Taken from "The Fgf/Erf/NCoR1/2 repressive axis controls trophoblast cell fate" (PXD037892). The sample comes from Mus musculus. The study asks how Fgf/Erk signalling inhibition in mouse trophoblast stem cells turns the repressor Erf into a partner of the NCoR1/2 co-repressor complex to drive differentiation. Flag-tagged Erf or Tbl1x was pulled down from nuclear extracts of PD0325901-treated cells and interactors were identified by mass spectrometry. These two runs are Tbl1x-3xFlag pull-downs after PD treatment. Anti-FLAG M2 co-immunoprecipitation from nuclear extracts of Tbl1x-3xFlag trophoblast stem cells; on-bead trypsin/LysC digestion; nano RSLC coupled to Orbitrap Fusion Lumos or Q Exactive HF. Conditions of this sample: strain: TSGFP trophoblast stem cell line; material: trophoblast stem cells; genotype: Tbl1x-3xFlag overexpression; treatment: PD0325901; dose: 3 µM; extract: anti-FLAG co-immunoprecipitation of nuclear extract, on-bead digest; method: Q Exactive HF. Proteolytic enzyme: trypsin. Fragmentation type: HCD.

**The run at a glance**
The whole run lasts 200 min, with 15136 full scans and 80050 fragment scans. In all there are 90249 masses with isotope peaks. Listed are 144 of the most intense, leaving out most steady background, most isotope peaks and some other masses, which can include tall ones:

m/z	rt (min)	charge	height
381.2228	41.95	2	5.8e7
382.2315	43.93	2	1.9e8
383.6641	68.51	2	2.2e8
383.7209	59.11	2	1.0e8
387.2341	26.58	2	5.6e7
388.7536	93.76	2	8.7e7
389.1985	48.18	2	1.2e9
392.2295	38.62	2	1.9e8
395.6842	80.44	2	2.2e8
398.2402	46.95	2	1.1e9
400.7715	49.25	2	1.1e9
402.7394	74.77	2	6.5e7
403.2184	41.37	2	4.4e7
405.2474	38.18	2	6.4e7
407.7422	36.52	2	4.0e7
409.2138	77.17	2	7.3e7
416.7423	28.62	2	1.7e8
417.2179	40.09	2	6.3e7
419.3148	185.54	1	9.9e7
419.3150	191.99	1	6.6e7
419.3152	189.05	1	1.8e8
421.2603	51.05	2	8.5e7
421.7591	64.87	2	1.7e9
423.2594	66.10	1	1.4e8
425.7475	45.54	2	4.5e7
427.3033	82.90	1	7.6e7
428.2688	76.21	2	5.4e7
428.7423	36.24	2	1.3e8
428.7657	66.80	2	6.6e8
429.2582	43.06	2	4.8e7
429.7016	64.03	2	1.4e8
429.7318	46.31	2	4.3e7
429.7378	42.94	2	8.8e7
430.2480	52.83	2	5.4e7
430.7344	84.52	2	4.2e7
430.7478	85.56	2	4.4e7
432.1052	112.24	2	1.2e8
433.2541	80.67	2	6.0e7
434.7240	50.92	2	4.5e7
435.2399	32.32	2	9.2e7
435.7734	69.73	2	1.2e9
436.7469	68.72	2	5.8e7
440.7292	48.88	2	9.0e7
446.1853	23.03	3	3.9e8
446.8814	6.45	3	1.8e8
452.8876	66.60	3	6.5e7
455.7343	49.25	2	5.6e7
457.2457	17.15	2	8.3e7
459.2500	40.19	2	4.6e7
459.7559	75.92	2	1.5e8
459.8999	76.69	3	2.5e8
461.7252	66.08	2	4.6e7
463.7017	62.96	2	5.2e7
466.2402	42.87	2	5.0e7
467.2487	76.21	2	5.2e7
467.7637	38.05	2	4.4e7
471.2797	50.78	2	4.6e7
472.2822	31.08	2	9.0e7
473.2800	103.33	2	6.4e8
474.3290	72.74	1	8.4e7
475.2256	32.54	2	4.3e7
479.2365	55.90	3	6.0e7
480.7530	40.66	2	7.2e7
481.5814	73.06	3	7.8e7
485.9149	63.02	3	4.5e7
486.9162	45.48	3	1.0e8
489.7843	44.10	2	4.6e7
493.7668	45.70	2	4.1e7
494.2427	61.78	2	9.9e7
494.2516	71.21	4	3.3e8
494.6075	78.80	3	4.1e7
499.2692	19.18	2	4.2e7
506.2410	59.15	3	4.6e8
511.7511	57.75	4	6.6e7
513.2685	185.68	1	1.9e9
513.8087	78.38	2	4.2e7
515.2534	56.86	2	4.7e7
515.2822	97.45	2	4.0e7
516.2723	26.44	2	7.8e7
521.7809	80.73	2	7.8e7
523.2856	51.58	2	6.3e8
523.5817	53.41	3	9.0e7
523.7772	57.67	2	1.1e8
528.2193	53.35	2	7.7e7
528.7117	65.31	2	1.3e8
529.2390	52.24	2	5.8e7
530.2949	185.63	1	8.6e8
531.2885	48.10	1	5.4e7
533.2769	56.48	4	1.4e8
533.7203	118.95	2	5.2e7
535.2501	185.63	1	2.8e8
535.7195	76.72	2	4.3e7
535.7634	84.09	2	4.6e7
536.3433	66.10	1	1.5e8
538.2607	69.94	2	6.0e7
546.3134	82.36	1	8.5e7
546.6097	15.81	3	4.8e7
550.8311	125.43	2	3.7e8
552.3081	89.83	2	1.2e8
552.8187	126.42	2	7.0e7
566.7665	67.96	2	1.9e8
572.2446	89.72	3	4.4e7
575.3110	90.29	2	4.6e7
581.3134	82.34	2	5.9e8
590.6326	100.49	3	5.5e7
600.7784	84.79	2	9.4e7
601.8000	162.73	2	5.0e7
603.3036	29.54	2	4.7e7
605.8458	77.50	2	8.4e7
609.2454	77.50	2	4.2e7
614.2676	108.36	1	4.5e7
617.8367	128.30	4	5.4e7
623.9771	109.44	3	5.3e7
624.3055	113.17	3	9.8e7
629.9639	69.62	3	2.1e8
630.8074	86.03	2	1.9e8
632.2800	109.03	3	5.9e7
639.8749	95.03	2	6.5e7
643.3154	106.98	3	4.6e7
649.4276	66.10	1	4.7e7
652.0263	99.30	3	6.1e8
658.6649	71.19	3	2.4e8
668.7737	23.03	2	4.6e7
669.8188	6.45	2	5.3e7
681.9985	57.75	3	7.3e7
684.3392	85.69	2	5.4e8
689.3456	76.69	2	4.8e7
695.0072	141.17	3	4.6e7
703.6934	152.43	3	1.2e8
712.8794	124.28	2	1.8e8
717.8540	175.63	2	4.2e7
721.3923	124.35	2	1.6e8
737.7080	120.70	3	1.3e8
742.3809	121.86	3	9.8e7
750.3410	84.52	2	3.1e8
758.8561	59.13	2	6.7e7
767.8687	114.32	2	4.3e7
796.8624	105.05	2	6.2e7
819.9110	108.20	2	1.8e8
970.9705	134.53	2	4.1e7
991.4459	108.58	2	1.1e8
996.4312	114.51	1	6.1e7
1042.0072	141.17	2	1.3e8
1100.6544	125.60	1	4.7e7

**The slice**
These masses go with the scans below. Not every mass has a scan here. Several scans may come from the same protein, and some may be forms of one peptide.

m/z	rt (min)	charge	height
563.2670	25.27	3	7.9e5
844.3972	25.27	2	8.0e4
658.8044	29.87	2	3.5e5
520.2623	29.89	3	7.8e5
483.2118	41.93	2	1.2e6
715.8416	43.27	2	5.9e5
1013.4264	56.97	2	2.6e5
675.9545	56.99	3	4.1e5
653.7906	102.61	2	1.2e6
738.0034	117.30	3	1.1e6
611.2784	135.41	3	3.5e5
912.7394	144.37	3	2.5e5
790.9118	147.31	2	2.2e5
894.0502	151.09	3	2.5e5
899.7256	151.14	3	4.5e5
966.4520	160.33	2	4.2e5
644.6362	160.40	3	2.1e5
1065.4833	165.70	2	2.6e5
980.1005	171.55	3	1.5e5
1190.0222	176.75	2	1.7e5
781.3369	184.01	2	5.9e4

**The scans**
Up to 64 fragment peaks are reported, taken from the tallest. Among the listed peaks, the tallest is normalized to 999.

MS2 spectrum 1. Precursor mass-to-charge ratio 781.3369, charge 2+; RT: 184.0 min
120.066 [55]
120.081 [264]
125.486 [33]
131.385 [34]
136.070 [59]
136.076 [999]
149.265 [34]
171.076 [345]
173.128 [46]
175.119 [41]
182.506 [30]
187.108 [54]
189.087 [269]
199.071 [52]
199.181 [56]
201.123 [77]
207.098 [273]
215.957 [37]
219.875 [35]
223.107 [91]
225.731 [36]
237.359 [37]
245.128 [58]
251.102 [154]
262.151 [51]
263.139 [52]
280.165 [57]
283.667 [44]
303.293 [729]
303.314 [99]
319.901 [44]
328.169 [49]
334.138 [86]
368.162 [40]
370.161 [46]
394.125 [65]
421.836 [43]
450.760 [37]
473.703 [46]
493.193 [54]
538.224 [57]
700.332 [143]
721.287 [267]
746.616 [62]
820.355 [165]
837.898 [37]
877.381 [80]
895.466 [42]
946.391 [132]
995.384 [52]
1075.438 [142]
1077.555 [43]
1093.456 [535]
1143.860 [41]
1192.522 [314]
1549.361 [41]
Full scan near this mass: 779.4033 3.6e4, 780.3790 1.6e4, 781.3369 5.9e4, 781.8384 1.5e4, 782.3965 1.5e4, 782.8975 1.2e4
Fragment annotation:
y1: 120.07
imm. F: 120.08
imm. Y: 136.08
y2-H2O: 189.09
y2: 207.10
int. YS-CO: 223.11
int. PF: 245.13
int. YS: 251.10
int. VY: 263.14
int. PMV: 328.17
y3: 370.16
int. PFC[Methylthio]: 394.13
b4: 493.19
b6: 721.29
b7: 820.36
b8: 877.38
b9-H2O: 946.39
b10-H2O: 1075.44
b10: 1093.46
b11: 1192.52
ID: VPFC[Methylthio]PMVGSEVYST
P(correct): 99%

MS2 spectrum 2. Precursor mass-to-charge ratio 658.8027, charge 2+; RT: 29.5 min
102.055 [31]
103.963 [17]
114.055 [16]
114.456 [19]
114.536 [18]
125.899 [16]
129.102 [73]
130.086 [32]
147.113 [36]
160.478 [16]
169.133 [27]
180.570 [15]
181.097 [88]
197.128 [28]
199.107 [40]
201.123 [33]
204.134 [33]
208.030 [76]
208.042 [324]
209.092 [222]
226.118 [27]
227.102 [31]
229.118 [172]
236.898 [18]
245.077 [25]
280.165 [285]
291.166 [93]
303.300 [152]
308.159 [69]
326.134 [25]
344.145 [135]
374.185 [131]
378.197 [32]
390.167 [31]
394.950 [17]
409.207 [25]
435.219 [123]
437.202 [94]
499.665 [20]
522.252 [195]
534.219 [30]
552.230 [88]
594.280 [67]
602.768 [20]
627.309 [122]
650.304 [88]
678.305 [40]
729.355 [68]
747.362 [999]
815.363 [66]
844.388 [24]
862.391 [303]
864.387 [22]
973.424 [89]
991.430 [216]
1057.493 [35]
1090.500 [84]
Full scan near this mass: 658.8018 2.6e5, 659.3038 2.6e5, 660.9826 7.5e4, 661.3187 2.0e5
Fragment annotation:
a1: 102.06
y1-H2O: 129.10
y1-NH3: 130.09
y1: 147.11
int. PV-CO: 169.13
int. PV: 197.13
a2: 199.11
int. VE-CO: 201.12
y2: 204.13
b2-H2O: 209.09
int. PQ: 226.12
b2: 227.10
int. VE: 229.12
int. ED: 245.08
y3: 291.17
b3-H2O: 308.16
int. VED-H2O: 326.13
int. VED: 344.15
y8++: 374.19
y4: 378.20
y5: 435.22
b4-H2O: 437.20
y6: 522.25
b5-H2O: 552.23
y12++: 594.28
y7: 650.30
y8-H2O: 729.36
y8: 747.36
y9: 862.39
y10-H2O: 973.42
y10: 991.43
y11: 1090.50
ID: EPVEDPQSGSSGK
P(correct): 99%

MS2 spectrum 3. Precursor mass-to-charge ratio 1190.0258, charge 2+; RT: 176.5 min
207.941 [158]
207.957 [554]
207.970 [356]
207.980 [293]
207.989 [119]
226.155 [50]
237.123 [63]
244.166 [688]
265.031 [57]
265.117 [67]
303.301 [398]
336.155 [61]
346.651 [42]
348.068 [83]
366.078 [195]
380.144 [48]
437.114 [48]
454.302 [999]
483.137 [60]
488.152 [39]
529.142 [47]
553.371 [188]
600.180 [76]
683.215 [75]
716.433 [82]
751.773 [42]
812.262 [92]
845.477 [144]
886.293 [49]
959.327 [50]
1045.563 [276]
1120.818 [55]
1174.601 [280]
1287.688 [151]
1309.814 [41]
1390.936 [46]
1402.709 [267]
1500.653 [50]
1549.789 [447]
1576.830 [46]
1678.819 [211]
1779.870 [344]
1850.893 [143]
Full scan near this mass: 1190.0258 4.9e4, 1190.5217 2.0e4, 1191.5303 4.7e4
Fragment annotation:
y2-H2O: 226.16
int. TY-CO: 237.12
y2: 244.17
b2: 265.03
int. TY: 265.12
int. TYA: 336.16
b3-H2O: 348.07
b3: 366.08
int. DTY: 380.14
y4: 454.30
b4: 529.14
y5: 553.37
b5: 600.18
b6-H2O: 683.22
y6: 716.43
b7-H2O: 812.26
y7: 845.48
b8-H2O: 959.33
y9: 1045.56
y10: 1174.60
y11: 1287.69
y12: 1402.71
y13: 1549.79
y14: 1678.82
y15: 1779.87
y16: 1850.89
ID: C[Methylthio]DTYATEFDLEAEEYVPLPK
P(correct): 99%

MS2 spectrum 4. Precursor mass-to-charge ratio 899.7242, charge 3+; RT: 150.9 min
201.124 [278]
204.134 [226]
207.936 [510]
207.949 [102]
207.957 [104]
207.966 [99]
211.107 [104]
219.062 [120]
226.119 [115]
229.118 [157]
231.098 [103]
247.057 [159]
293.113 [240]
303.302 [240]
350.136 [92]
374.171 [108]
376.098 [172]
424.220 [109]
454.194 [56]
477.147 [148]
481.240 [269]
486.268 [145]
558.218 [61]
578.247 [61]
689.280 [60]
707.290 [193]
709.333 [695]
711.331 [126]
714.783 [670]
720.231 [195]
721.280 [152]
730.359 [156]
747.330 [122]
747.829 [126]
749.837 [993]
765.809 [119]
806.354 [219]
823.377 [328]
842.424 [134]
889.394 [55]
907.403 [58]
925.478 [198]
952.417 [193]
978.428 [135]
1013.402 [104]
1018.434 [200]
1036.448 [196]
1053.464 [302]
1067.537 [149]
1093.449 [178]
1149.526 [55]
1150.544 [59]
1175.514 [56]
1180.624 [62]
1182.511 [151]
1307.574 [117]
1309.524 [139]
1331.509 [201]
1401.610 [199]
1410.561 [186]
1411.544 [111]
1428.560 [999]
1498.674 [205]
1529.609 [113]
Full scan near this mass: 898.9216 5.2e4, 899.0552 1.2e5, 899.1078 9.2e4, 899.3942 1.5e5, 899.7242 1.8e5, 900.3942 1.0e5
Fragment annotation:
a2: 201.12
y2: 204.13
b2-H2O: 211.11
b2: 229.12
int. YEG: 350.14
b3-H2O: 374.17
y4: 424.22
y5: 481.24
b5: 578.25
b6-H2O: 689.28
b6: 707.29
y7: 709.33
b7: 806.35
y8: 823.38
b8-H2O: 889.39
b8: 907.40
y9: 952.42
b9-H2O: 1018.43
b9: 1036.45
y10: 1053.46
b10: 1149.53
y11: 1182.51
y12: 1331.51
ID: EVYEGEVTELTP[Oxidation]C[Methylthio]ETENPMGGYGK selected as M+3
P(correct): 90%

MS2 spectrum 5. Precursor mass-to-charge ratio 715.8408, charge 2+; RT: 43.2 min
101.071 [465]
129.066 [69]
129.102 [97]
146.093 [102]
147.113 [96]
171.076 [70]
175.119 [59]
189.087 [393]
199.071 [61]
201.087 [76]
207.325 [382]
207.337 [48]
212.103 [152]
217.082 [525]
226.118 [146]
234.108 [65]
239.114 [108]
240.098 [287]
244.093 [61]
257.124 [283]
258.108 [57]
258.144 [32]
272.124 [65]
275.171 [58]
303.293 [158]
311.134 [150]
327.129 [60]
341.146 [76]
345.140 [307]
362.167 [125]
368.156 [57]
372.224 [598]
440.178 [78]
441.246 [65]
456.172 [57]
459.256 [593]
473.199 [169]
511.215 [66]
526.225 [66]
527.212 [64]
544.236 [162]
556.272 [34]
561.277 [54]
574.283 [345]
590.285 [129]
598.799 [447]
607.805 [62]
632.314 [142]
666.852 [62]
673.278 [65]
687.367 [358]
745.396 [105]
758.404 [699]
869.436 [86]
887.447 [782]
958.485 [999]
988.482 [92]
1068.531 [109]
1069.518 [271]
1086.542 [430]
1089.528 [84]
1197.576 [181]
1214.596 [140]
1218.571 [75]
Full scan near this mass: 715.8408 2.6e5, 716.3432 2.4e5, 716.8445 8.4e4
Fragment annotation:
imm. Q: 101.07
y1-H2O: 129.10
y1: 147.11
a2: 189.09
b2-H2O: 199.07
int. AE: 201.09
b2: 217.08
int. PQ: 226.12
int. EQ-H2O: 240.10
int. QQ: 257.12
int. EQ: 258.11
y2-NH3: 258.14
int. AEA: 272.12
y2: 275.17
b3-H2O: 327.13
b3: 345.14
y3: 372.22
y4-H2O: 441.25
b4-NH3: 456.17
y4: 459.26
b4: 473.20
b5-H2O: 526.23
b5-NH3: 527.21
b5: 544.24
y5-H2O: 556.27
y5: 574.28
y11-H2O++: 598.80
y11++: 607.81
b6: 673.28
y6: 687.37
y7: 758.40
y8-H2O: 869.44
y8: 887.45
y9: 958.49
y10-H2O: 1068.53
y10-NH3: 1069.52
y10: 1086.54
y11-NH3: 1197.58
y11: 1214.60
ID: SEQQAEALDSPQK
P(correct): 99%

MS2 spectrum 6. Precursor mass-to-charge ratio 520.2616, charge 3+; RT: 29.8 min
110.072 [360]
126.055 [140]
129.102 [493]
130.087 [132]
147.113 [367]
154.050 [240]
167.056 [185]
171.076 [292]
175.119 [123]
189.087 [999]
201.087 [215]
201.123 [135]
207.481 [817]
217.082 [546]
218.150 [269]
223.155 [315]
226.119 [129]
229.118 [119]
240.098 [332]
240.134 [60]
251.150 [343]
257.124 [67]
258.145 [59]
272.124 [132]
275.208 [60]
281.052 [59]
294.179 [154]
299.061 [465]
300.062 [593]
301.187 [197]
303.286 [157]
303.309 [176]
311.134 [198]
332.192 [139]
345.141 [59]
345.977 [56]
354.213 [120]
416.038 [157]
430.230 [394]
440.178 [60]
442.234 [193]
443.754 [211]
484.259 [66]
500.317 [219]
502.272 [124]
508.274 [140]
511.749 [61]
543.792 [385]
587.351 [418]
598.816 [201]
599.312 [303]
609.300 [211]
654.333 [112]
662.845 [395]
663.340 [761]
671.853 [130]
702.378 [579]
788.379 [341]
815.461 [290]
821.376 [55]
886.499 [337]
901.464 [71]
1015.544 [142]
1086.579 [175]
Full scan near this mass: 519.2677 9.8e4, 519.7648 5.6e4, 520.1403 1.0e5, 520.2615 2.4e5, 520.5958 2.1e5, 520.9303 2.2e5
Against scan 5, this peptide measures about 128.10 Da heavier. The peaks in common include scan 5's b2, b3 and y1. Shifted by that mass: scan 5's y3 to 500.32 (y4 here), y4 to 587.35 (y5 here), y5 to 702.38 (y6 here), y6 to 815.46 (y7 here), y7 to 886.50 (y8 here).
Fragment annotation:
y1-H2O: 129.10
y1-NH3: 130.09
y1: 147.11
a2: 189.09
int. AE: 201.09
int. LD-CO: 201.12
b2: 217.08
int. PQ: 226.12
int. LD: 229.12
int. QQ: 257.12
int. AEA: 272.12
y2: 275.21
y5++: 294.18
b3: 345.14
int. PQK: 354.21
y8++: 443.75
y4: 500.32
y9++: 508.27
y10++: 543.79
y5: 587.35
y11-H2O++: 598.82
y11-NH3++: 599.31
y12-H2O++: 662.85
y12-NH3++: 663.34
y12++: 671.85
y6: 702.38
y7: 815.46
y8: 886.50
y9: 1015.54
y10: 1086.58
ID: SEQQAEALDSPQKK
P(correct): 99%

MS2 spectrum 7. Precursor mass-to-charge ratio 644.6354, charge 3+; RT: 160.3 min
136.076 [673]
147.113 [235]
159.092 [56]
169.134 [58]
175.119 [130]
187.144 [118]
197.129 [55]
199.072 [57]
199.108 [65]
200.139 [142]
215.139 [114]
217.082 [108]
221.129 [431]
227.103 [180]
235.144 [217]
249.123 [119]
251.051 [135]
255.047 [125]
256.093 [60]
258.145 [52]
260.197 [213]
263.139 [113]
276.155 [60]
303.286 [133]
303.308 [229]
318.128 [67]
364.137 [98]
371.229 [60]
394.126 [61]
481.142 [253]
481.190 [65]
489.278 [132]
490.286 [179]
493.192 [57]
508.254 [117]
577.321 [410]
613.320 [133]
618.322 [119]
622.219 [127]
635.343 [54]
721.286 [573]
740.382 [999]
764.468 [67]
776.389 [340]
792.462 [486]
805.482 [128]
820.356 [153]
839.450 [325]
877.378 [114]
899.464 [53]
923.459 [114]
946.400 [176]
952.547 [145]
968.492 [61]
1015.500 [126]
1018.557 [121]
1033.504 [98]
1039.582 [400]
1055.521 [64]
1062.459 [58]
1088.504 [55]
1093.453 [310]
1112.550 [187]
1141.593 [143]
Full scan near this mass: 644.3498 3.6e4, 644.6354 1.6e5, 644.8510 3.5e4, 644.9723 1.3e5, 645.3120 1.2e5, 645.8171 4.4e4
Against scan 1, the neutral mass is about 370.23 Da heavier. Recurring here: that scan's b4, b6, b7, b8 and b10. Shifted by that mass: scan 1's y1 to 490.29 (y4 here), y2 to 577.32 (y5 here), y3 to 740.38 (y6 here).
Fragment annotation:
imm. Y: 136.08
y1: 147.11
a2: 169.13
b2: 197.13
int. SE-H2O: 199.07
int. SE: 217.08
int. VY-CO: 235.14
y2: 260.20
int. VY: 263.14
int. STE: 318.13
y3-H2O: 371.23
int. PFC[Methylthio]: 394.13
int. YSTE: 481.19
y4: 490.29
b4: 493.19
y5: 577.32
int. PFC[Methylthio]PM: 622.22
b6: 721.29
y6: 740.38
b7: 820.36
y7: 839.45
b8: 877.38
b9-H2O: 946.40
y8: 968.49
y9: 1055.52
b10: 1093.45
y10: 1112.55
ID: VPFC[Methylthio]PMVGSEVYSTEIK
P(correct): 99%

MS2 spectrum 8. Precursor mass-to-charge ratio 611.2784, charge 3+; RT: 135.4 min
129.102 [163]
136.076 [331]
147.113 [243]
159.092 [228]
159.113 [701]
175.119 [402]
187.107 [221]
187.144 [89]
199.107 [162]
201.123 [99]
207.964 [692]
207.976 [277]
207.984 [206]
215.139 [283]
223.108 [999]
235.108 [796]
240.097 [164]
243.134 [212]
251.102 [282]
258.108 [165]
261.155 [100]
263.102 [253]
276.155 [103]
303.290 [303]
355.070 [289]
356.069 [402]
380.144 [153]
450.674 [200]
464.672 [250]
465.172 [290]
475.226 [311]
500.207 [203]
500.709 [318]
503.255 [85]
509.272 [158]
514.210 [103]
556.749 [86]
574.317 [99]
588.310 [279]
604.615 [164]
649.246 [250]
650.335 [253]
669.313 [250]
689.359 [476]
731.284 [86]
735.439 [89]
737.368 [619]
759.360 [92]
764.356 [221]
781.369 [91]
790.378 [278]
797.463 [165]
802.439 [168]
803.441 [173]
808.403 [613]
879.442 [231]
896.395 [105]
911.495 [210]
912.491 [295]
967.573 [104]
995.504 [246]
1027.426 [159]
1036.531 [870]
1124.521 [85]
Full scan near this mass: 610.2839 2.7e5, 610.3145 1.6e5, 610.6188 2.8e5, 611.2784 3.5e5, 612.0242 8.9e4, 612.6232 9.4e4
Fragment annotation: -
ID: none found

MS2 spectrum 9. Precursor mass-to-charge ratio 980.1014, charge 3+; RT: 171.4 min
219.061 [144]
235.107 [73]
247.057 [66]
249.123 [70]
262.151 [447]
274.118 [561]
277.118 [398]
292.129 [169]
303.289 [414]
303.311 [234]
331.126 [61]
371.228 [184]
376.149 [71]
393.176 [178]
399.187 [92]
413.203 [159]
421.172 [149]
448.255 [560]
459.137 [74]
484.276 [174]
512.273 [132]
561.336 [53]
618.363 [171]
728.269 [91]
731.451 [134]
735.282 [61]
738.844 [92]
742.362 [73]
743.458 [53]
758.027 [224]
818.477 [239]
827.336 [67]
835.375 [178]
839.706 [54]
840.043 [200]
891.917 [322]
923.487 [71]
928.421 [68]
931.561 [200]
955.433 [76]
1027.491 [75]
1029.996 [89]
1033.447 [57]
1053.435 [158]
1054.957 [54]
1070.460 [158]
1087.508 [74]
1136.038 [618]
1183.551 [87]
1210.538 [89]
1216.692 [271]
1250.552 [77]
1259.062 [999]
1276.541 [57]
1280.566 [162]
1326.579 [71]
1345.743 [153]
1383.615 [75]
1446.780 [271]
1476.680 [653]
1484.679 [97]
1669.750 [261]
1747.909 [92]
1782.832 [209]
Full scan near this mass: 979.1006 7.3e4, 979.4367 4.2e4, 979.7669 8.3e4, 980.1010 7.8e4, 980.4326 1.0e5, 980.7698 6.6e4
Fragment annotation:
int. PC[Methylthio]-CO: 219.06
int. SF: 235.11
int. PC[Methylthio]: 247.06
int. FE-CO: 249.12
y2: 262.15
b3-H2O: 274.12
int. FE: 277.12
b3: 292.13
int. PDY: 376.15
a4: 393.18
b4: 421.17
int. PC[Methylthio]PD: 459.14
y6: 728.27
int. PC[Methylthio]PDYI: 735.28
y7: 827.34
y15++: 835.38
y16++: 891.92
y8: 955.43
y18++: 1030.00
y9-NH3: 1053.44
y9: 1070.46
y19++: 1087.51
y20++: 1136.04
y10: 1183.55
y21++: 1210.54
y22-NH3++: 1250.55
y22++: 1259.06
y12: 1383.62
y13: 1484.68
y15: 1669.75
y16: 1782.83
ID: GSFEPC[Methylthio]PDYILGQTAEIDKVTC[Methylthio]TDSR selected as M+1
P(correct): 99%

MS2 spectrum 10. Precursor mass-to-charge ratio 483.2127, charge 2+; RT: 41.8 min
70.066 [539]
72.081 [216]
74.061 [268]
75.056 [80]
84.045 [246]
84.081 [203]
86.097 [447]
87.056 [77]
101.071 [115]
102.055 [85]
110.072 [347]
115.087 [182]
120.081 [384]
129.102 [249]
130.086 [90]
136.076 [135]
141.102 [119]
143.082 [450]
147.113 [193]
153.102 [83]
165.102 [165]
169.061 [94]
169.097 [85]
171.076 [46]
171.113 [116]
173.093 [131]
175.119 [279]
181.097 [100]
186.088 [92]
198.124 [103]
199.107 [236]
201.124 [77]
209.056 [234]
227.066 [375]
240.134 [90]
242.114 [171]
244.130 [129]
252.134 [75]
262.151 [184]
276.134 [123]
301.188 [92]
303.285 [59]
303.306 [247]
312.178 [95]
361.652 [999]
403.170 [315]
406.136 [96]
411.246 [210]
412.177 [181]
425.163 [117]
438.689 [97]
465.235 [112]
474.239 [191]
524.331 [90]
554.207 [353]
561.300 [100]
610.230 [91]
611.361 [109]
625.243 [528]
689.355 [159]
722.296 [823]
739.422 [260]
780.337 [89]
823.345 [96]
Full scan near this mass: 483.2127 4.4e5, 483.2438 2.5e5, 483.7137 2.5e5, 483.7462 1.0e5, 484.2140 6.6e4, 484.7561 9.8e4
Fragment annotation:
imm. P: 70.07
imm. T: 74.06
imm. E-H2O: 84.05
imm. E: 102.06
a2: 115.09
b2: 143.08
y1: 175.12
b3: 244.13
y6++: 361.65
y7-H2O++: 403.17
y7++: 412.18
y3: 425.16
y8-H2O++: 438.69
y4: 554.21
y5: 625.24
y6: 722.30
y7: 823.35
ID: AATPAETC[Methylthio]R
P(correct): 99%

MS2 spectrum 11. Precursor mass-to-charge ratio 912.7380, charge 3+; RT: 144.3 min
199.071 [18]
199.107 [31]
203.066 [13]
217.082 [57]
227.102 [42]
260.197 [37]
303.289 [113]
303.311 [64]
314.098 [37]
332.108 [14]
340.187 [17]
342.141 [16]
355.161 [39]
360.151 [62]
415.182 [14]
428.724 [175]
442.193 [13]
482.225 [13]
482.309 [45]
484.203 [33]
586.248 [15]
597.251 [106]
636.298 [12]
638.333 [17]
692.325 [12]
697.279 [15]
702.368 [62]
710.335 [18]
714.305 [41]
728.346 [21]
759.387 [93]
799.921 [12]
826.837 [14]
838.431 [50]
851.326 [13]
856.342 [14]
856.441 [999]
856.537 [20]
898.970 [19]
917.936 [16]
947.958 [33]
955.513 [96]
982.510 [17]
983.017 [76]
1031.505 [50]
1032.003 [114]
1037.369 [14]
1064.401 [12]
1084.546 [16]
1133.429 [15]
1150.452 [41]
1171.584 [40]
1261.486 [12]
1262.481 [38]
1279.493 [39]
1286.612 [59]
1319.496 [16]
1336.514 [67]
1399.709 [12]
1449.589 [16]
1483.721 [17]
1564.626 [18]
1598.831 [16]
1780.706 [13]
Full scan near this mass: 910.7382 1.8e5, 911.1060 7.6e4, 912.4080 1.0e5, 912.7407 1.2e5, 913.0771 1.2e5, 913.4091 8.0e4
Fragment annotation:
int. SE-H2O: 199.07
int. PT: 199.11
int. DS: 203.07
int. SE: 217.08
int. PE: 227.10
y2: 260.20
int. DSE-H2O: 314.10
int. DSE: 332.11
b4-H2O: 342.14
int. PEQ: 355.16
b4: 360.15
int. EGLD: 415.18
y8++: 428.72
int. SPEQ: 442.19
int. PGPTE: 482.23
b6: 586.25
int. PGPTED: 597.25
b7-NH3: 697.28
y6: 702.37
b7: 714.31
y7: 759.39
y8-H2O: 838.43
y8: 856.44
y9: 955.51
b10: 1037.37
y10: 1084.55
b11-NH3: 1133.43
b11: 1150.45
y11: 1171.58
b12-H2O: 1261.49
b12-H2O 13C: 1262.48
b12: 1279.49
y12: 1286.61
b13-NH3: 1319.50
b13: 1336.51
b14: 1449.59
b15: 1564.63
b17: 1780.71
ID: ASNSPEQSSC[Methylthio]LEGLDSEVPGPTEDLK selected as M+1
P(correct): 99%

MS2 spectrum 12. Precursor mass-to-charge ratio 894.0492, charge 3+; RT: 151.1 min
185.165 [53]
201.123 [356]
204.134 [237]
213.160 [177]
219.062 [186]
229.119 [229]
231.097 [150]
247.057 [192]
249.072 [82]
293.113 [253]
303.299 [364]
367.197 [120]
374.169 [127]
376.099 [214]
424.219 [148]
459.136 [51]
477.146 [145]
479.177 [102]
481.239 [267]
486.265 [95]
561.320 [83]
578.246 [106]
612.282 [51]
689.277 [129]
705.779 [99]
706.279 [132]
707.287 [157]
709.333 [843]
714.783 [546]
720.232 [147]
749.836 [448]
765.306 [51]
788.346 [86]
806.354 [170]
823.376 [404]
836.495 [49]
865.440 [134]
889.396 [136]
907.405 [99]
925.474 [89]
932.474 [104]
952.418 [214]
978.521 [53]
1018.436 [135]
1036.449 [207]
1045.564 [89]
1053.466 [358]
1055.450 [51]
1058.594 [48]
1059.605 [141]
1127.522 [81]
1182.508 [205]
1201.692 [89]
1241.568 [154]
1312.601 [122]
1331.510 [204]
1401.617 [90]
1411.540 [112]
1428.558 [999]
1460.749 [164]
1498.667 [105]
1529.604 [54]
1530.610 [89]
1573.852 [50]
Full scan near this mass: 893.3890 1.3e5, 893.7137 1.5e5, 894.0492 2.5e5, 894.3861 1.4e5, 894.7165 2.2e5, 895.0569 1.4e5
Fragment annotation:
a2: 201.12
y2: 204.13
int. PC[Methylthio]-CO: 219.06
b2: 229.12
int. TE: 231.10
int. PC[Methylthio]: 247.06
int. YE: 293.11
y3: 367.20
b3-H2O: 374.17
int. PC[Methylthio]E: 376.10
y4: 424.22
int. TPC[Methylthio]E: 477.15
int. YEGE: 479.18
y5: 481.24
b5: 578.25
y6: 612.28
b6-H2O: 689.28
y13-H2O++: 705.78
y13-H2O++ 13C: 706.28
b6: 707.29
y7: 709.33
y13++: 714.78
int. PC[Methylthio]ETEN: 720.23
y14++: 765.31
b7-H2O: 788.35
b7: 806.35
y8: 823.38
b8-H2O: 889.40
b8: 907.41
y9: 952.42
b9-H2O: 1018.44
b9: 1036.45
y10: 1053.47
y11: 1182.51
y12: 1331.51
y13-NH3: 1411.54
y13: 1428.56
y14: 1529.60
y14 13C: 1530.61
ID: EVYEGEVTELTPC[Methylthio]ETENPMGGYGK selected as M+2
P(correct): 99%

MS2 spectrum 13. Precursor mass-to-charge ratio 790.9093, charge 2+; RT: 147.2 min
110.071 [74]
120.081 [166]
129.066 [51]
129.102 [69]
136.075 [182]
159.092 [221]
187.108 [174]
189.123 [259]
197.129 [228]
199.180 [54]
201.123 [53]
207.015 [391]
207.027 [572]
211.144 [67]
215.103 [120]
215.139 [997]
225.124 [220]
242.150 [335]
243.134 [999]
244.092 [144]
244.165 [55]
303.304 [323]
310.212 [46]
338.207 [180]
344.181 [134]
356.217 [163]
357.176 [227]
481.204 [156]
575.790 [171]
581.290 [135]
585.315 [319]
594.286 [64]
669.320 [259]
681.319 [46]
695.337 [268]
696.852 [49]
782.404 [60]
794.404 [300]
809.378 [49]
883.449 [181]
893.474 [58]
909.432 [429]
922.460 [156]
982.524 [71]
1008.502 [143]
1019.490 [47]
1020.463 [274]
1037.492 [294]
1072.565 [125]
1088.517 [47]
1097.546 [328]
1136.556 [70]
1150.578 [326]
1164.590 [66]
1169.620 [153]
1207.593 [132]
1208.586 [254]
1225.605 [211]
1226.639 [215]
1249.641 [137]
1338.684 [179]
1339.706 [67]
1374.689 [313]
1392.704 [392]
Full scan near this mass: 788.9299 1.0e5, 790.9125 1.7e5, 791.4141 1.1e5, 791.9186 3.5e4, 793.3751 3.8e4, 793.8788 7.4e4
Fragment annotation:
imm. H: 110.07
int. DV-CO: 187.11
y2: 189.12
int. VT: 201.12
int. DV: 215.10
a2: 215.14
b2-H2O: 225.12
int. IQ: 242.15
b2: 243.13
int. QD: 244.09
b3-H2O: 338.21
b3: 356.22
int. IQD: 357.18
int. HDLD: 481.20
b5-H2O: 581.29
y6: 669.32
b12++: 696.85
y7: 782.40
y8: 883.45
y9: 982.52
y10: 1097.55
b10: 1164.59
y11-H2O: 1207.59
y11-NH3: 1208.59
y11: 1225.61
y12: 1338.68
b12-H2O: 1374.69
b12: 1392.70
ID: EIIQDVTLHDLDVA
P(correct): 99%

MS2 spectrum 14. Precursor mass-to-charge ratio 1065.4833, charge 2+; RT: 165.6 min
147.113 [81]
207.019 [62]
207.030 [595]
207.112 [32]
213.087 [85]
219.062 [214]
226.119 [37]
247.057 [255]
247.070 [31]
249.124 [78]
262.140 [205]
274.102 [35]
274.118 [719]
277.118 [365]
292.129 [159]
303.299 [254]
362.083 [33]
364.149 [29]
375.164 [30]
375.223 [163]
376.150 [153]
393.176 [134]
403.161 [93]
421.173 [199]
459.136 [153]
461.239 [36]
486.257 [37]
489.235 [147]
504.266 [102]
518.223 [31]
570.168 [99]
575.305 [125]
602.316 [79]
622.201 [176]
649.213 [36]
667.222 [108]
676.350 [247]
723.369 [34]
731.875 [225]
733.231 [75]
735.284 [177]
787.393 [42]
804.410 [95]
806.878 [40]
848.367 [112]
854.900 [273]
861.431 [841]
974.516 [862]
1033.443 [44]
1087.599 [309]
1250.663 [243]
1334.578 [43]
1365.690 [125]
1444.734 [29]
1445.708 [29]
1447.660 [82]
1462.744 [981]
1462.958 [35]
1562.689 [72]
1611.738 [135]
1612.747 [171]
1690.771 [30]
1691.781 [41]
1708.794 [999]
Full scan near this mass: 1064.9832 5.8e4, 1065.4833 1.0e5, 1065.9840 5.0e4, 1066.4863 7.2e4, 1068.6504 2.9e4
Fragment annotation:
y1: 147.11
int. PD: 213.09
int. PC[Methylthio]-CO: 219.06
int. PC[Methylthio]: 247.06
int. FE-CO: 249.12
y2: 262.14
b3-H2O: 274.12
int. FE: 277.12
b3: 292.13
int. C[Methylthio]PD: 362.08
int. SFE: 364.15
y3: 375.22
int. PDY: 376.15
a4: 393.18
b4-H2O: 403.16
b4: 421.17
int. PC[Methylthio]PD: 459.14
y4-H2O: 486.26
int. PDYI: 489.24
y4: 504.27
b5: 518.22
y5: 575.31
int. PDYIL: 602.32
int. PC[Methylthio]PDY: 622.20
b6-H2O: 649.21
b6: 667.22
y6: 676.35
y13++: 731.88
int. PC[Methylthio]PDYI: 735.28
y7: 804.41
y15++: 854.90
y8: 861.43
y9: 974.52
y10: 1087.60
y11: 1250.66
y12: 1365.69
y13-H2O: 1444.73
y13-NH3: 1445.71
y13: 1462.74
y14: 1611.74
y14 13C: 1612.75
y15-H2O: 1690.77
y15-NH3: 1691.78
y15: 1708.79
ID: GSFEPC[Methylthio]PDYILGQTAEIDK selected as M+1
P(correct): 99%

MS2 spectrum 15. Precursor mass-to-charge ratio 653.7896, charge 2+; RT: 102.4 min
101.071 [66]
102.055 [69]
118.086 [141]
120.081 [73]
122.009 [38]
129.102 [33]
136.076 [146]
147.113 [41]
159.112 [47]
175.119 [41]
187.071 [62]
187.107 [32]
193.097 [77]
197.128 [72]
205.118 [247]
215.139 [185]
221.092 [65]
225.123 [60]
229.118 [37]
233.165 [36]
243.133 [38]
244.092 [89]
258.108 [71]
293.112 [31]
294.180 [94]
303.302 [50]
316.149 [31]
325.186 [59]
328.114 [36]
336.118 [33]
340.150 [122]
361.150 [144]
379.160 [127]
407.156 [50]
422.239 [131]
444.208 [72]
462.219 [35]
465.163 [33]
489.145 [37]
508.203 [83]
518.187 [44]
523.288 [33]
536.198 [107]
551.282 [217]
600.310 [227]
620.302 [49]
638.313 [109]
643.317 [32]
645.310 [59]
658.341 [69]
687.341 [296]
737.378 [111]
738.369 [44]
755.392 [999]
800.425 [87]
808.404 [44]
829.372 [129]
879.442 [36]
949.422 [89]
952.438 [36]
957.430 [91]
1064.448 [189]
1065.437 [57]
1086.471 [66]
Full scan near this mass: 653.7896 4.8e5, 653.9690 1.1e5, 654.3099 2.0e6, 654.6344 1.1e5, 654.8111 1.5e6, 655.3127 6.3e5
Fragment annotation:
imm. Q: 101.07
a1: 102.06
y1: 175.12
a2: 215.14
b2-H2O: 225.12
b2: 243.13
b3-H2O: 340.15
b4-H2O: 489.15
y5: 600.31
y6: 687.34
y7: 800.43
y8: 949.42
y9: 1064.45
ID: EIDC[Methylthio]LSPEAQR
P(correct): 99%

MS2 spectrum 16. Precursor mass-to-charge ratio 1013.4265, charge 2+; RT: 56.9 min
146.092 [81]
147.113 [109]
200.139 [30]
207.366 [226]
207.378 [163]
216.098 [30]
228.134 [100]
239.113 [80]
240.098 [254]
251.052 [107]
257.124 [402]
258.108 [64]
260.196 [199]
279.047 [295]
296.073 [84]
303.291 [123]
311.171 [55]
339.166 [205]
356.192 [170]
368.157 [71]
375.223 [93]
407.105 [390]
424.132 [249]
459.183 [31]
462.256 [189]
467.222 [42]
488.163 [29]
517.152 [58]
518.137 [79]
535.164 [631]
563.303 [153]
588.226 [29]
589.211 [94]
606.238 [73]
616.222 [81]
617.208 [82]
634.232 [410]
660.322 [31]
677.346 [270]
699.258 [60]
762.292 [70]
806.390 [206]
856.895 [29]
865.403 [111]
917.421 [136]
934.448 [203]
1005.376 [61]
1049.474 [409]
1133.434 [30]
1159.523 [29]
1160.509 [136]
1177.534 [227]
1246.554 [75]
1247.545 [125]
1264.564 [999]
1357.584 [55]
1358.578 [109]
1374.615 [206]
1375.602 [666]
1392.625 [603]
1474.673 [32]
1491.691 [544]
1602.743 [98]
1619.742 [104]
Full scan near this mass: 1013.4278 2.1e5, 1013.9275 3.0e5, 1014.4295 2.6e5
Fragment annotation:
y1: 147.11
int. QV-CO: 200.14
int. QS: 216.10
int. QV: 228.13
int. EQ-H2O: 240.10
a2: 251.05
int. QQ: 257.12
int. EQ: 258.11
y2: 260.20
b2: 279.05
int. QQV: 356.19
y3: 375.22
b3: 407.11
int. QSQD: 459.18
y4: 462.26
b4-H2O: 517.15
b4-NH3: 518.14
b4: 535.16
y5: 563.30
a5: 606.24
b5-H2O: 616.22
b5-NH3: 617.21
b5: 634.23
y6-NH3: 660.32
y6: 677.35
b6: 762.29
y7: 806.39
y15-H2O++: 865.40
y8-NH3: 917.42
y8: 934.45
y9: 1049.47
y10-H2O: 1159.52
y10-NH3: 1160.51
y10: 1177.53
y11-H2O: 1246.55
y11-NH3: 1247.55
y11: 1264.56
y12-H2O: 1374.62
y12-NH3: 1375.60
y12: 1392.63
y13-NH3: 1474.67
y13: 1491.69
y14: 1619.74
ID: C[Methylthio]EQQVQSQDQENTSDLK
P(correct): 99%

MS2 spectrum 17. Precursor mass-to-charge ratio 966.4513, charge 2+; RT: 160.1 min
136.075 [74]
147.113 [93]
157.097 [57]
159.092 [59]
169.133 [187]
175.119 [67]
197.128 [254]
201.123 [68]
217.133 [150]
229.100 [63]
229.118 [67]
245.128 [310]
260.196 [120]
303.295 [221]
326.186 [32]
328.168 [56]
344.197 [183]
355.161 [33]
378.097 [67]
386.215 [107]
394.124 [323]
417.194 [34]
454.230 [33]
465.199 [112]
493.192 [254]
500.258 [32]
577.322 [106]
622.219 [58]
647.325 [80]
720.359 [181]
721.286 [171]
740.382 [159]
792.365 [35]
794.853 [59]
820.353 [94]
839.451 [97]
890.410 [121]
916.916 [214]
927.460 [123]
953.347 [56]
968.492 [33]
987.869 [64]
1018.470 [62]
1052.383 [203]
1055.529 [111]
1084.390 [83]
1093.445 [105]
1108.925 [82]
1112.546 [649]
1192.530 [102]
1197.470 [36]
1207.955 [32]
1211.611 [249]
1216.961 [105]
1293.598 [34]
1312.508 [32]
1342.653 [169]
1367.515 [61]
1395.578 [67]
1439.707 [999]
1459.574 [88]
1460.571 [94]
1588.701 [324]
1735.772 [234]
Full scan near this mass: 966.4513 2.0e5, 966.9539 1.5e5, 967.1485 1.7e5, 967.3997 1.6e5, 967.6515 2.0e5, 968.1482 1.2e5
Same neutral mass as scan 7, at another charge and at about the same time. Recurring here: scan 7's y1, y2, y5, y6, y7, y8, y9 and y10.
Fragment annotation:
imm. Y: 136.08
y1: 147.11
int. VG: 157.10
a2: 169.13
b2: 197.13
int. EV-CO: 201.12
int. PF-CO: 217.13
int. PM: 229.10
int. EV: 229.12
int. PF: 245.13
y2: 260.20
b3-H2O: 326.19
int. PMV: 328.17
b3: 344.20
int. C[Methylthio]PM: 378.10
int. PFC[Methylthio]: 394.12
a4: 465.20
b4: 493.19
y5: 577.32
int. PFC[Methylthio]PM: 622.22
y13++: 720.36
b6: 721.29
y6: 740.38
a7: 792.37
y14++: 794.85
b7: 820.35
y7: 839.45
y16++: 916.92
y8: 968.49
y9: 1055.53
b10: 1093.45
y10: 1112.55
b11: 1192.53
y11: 1211.61
y12: 1342.65
y13: 1439.71
y14: 1588.70
y15: 1735.77
ID: VPFC[Methylthio]PMVGSEVYSTEIK
P(correct): 99%
Another precursor seems to contribute: DGEGHLDDDDDDERENFEITDWDLQNEFNPNR, 4+, precursor 966.90. Ions: y1 175.12, y3 386.22, y4 500.26, y5 647.33, y7 890.41, y8 1018.47

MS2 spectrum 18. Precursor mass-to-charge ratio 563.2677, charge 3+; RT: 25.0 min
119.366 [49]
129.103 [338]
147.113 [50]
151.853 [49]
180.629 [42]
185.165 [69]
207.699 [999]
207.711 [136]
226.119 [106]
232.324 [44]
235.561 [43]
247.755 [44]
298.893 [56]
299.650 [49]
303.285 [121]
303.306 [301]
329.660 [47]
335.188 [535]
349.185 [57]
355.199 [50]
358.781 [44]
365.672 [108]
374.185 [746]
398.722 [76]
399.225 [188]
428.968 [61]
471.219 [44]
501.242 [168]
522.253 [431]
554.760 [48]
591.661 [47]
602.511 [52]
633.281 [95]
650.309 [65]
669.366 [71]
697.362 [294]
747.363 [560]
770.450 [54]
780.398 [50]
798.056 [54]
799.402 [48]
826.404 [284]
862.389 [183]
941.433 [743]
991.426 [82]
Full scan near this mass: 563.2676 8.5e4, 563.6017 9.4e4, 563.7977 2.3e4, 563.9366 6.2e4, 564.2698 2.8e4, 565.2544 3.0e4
Relative to scan 2, this peptide measures about 371.19 Da heavier. The peaks in common include that scan's y1, y6, y7, y8, y8++, y9 and y10.
Fragment annotation:
y1-H2O: 129.10
y1: 147.11
int. PQ: 226.12
b6++: 299.65
b7++: 349.19
y8-NH3++: 365.67
y8++: 374.19
b9++: 471.22
b5: 501.24
y6: 522.25
y7-NH3: 633.28
y7: 650.31
a7: 669.37
b7: 697.36
y8: 747.36
b8: 826.40
y9: 862.39
b9: 941.43
y10: 991.43
ID: AGSREPVEDPQSGSSGK
P(correct): 99%

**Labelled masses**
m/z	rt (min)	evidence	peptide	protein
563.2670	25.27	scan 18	AGSREPVEDPQSGSSGK	Lrrfip1
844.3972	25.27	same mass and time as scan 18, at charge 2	AGSREPVEDPQSGSSGK	Lrrfip1
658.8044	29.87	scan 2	EPVEDPQSGSSGK	Lrrfip1
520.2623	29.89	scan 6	SEQQAEALDSPQKK	Lrrfip1
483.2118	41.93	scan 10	AATPAETC[Methylthio]R	Lrrfip1
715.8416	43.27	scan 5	SEQQAEALDSPQK	Lrrfip1
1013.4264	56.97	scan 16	C[Methylthio]EQQVQSQDQENTSDLK	Lrrfip1
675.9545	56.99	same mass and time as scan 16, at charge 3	C[Methylthio]EQQVQSQDQENTSDLK	Lrrfip1
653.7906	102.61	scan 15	EIDC[Methylthio]LSPEAQR	Lrrfip1
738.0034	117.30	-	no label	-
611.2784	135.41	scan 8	no label	-
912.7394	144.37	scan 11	ASNSPEQSSC[Methylthio]LEGLDSEVPGPTEDLK selected as M+1	Lrrfip1
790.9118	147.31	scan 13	EIIQDVTLHDLDVA	Ruvbl1
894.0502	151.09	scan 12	EVYEGEVTELTPC[Methylthio]ETENPMGGYGK selected as M+2	Ruvbl1
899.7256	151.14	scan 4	EVYEGEVTELTP[Oxidation]C[Methylthio]ETENPMGGYGK selected as M+3	Ruvbl1
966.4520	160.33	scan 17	VPFC[Methylthio]PMVGSEVYSTEIK	Ruvbl1
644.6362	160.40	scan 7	VPFC[Methylthio]PMVGSEVYSTEIK	Ruvbl1
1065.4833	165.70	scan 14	GSFEPC[Methylthio]PDYILGQTAEIDK selected as M+1	Lrrfip1
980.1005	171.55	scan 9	GSFEPC[Methylthio]PDYILGQTAEIDKVTC[Methylthio]TDSR selected as M+1	Lrrfip1
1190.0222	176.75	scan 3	C[Methylthio]DTYATEFDLEAEEYVPLPK	Ruvbl1
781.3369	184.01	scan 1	VPFC[Methylthio]PMVGSEVYST	Ruvbl1

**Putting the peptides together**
- Scans 1, 3, 4, 7, 12, 13 and 17: 5 peptides of RuvB-like 1 (Ruvbl1, P60122). These scans cover residues 91-107, 129-152, 206-225 and 233-246 of its 456 residues.
- Scans 2, 5, 6, 9, 10, 11, 14, 15, 16 and 18: 10 peptides of Leucine-rich repeat flightless-interacting protein 1 (Lrrfip1, Q3UZ39). These scans cover residues 11-21, 311-327, 345-370, 376-401, 538-551, 564-572 and 612-628 of its 729 residues.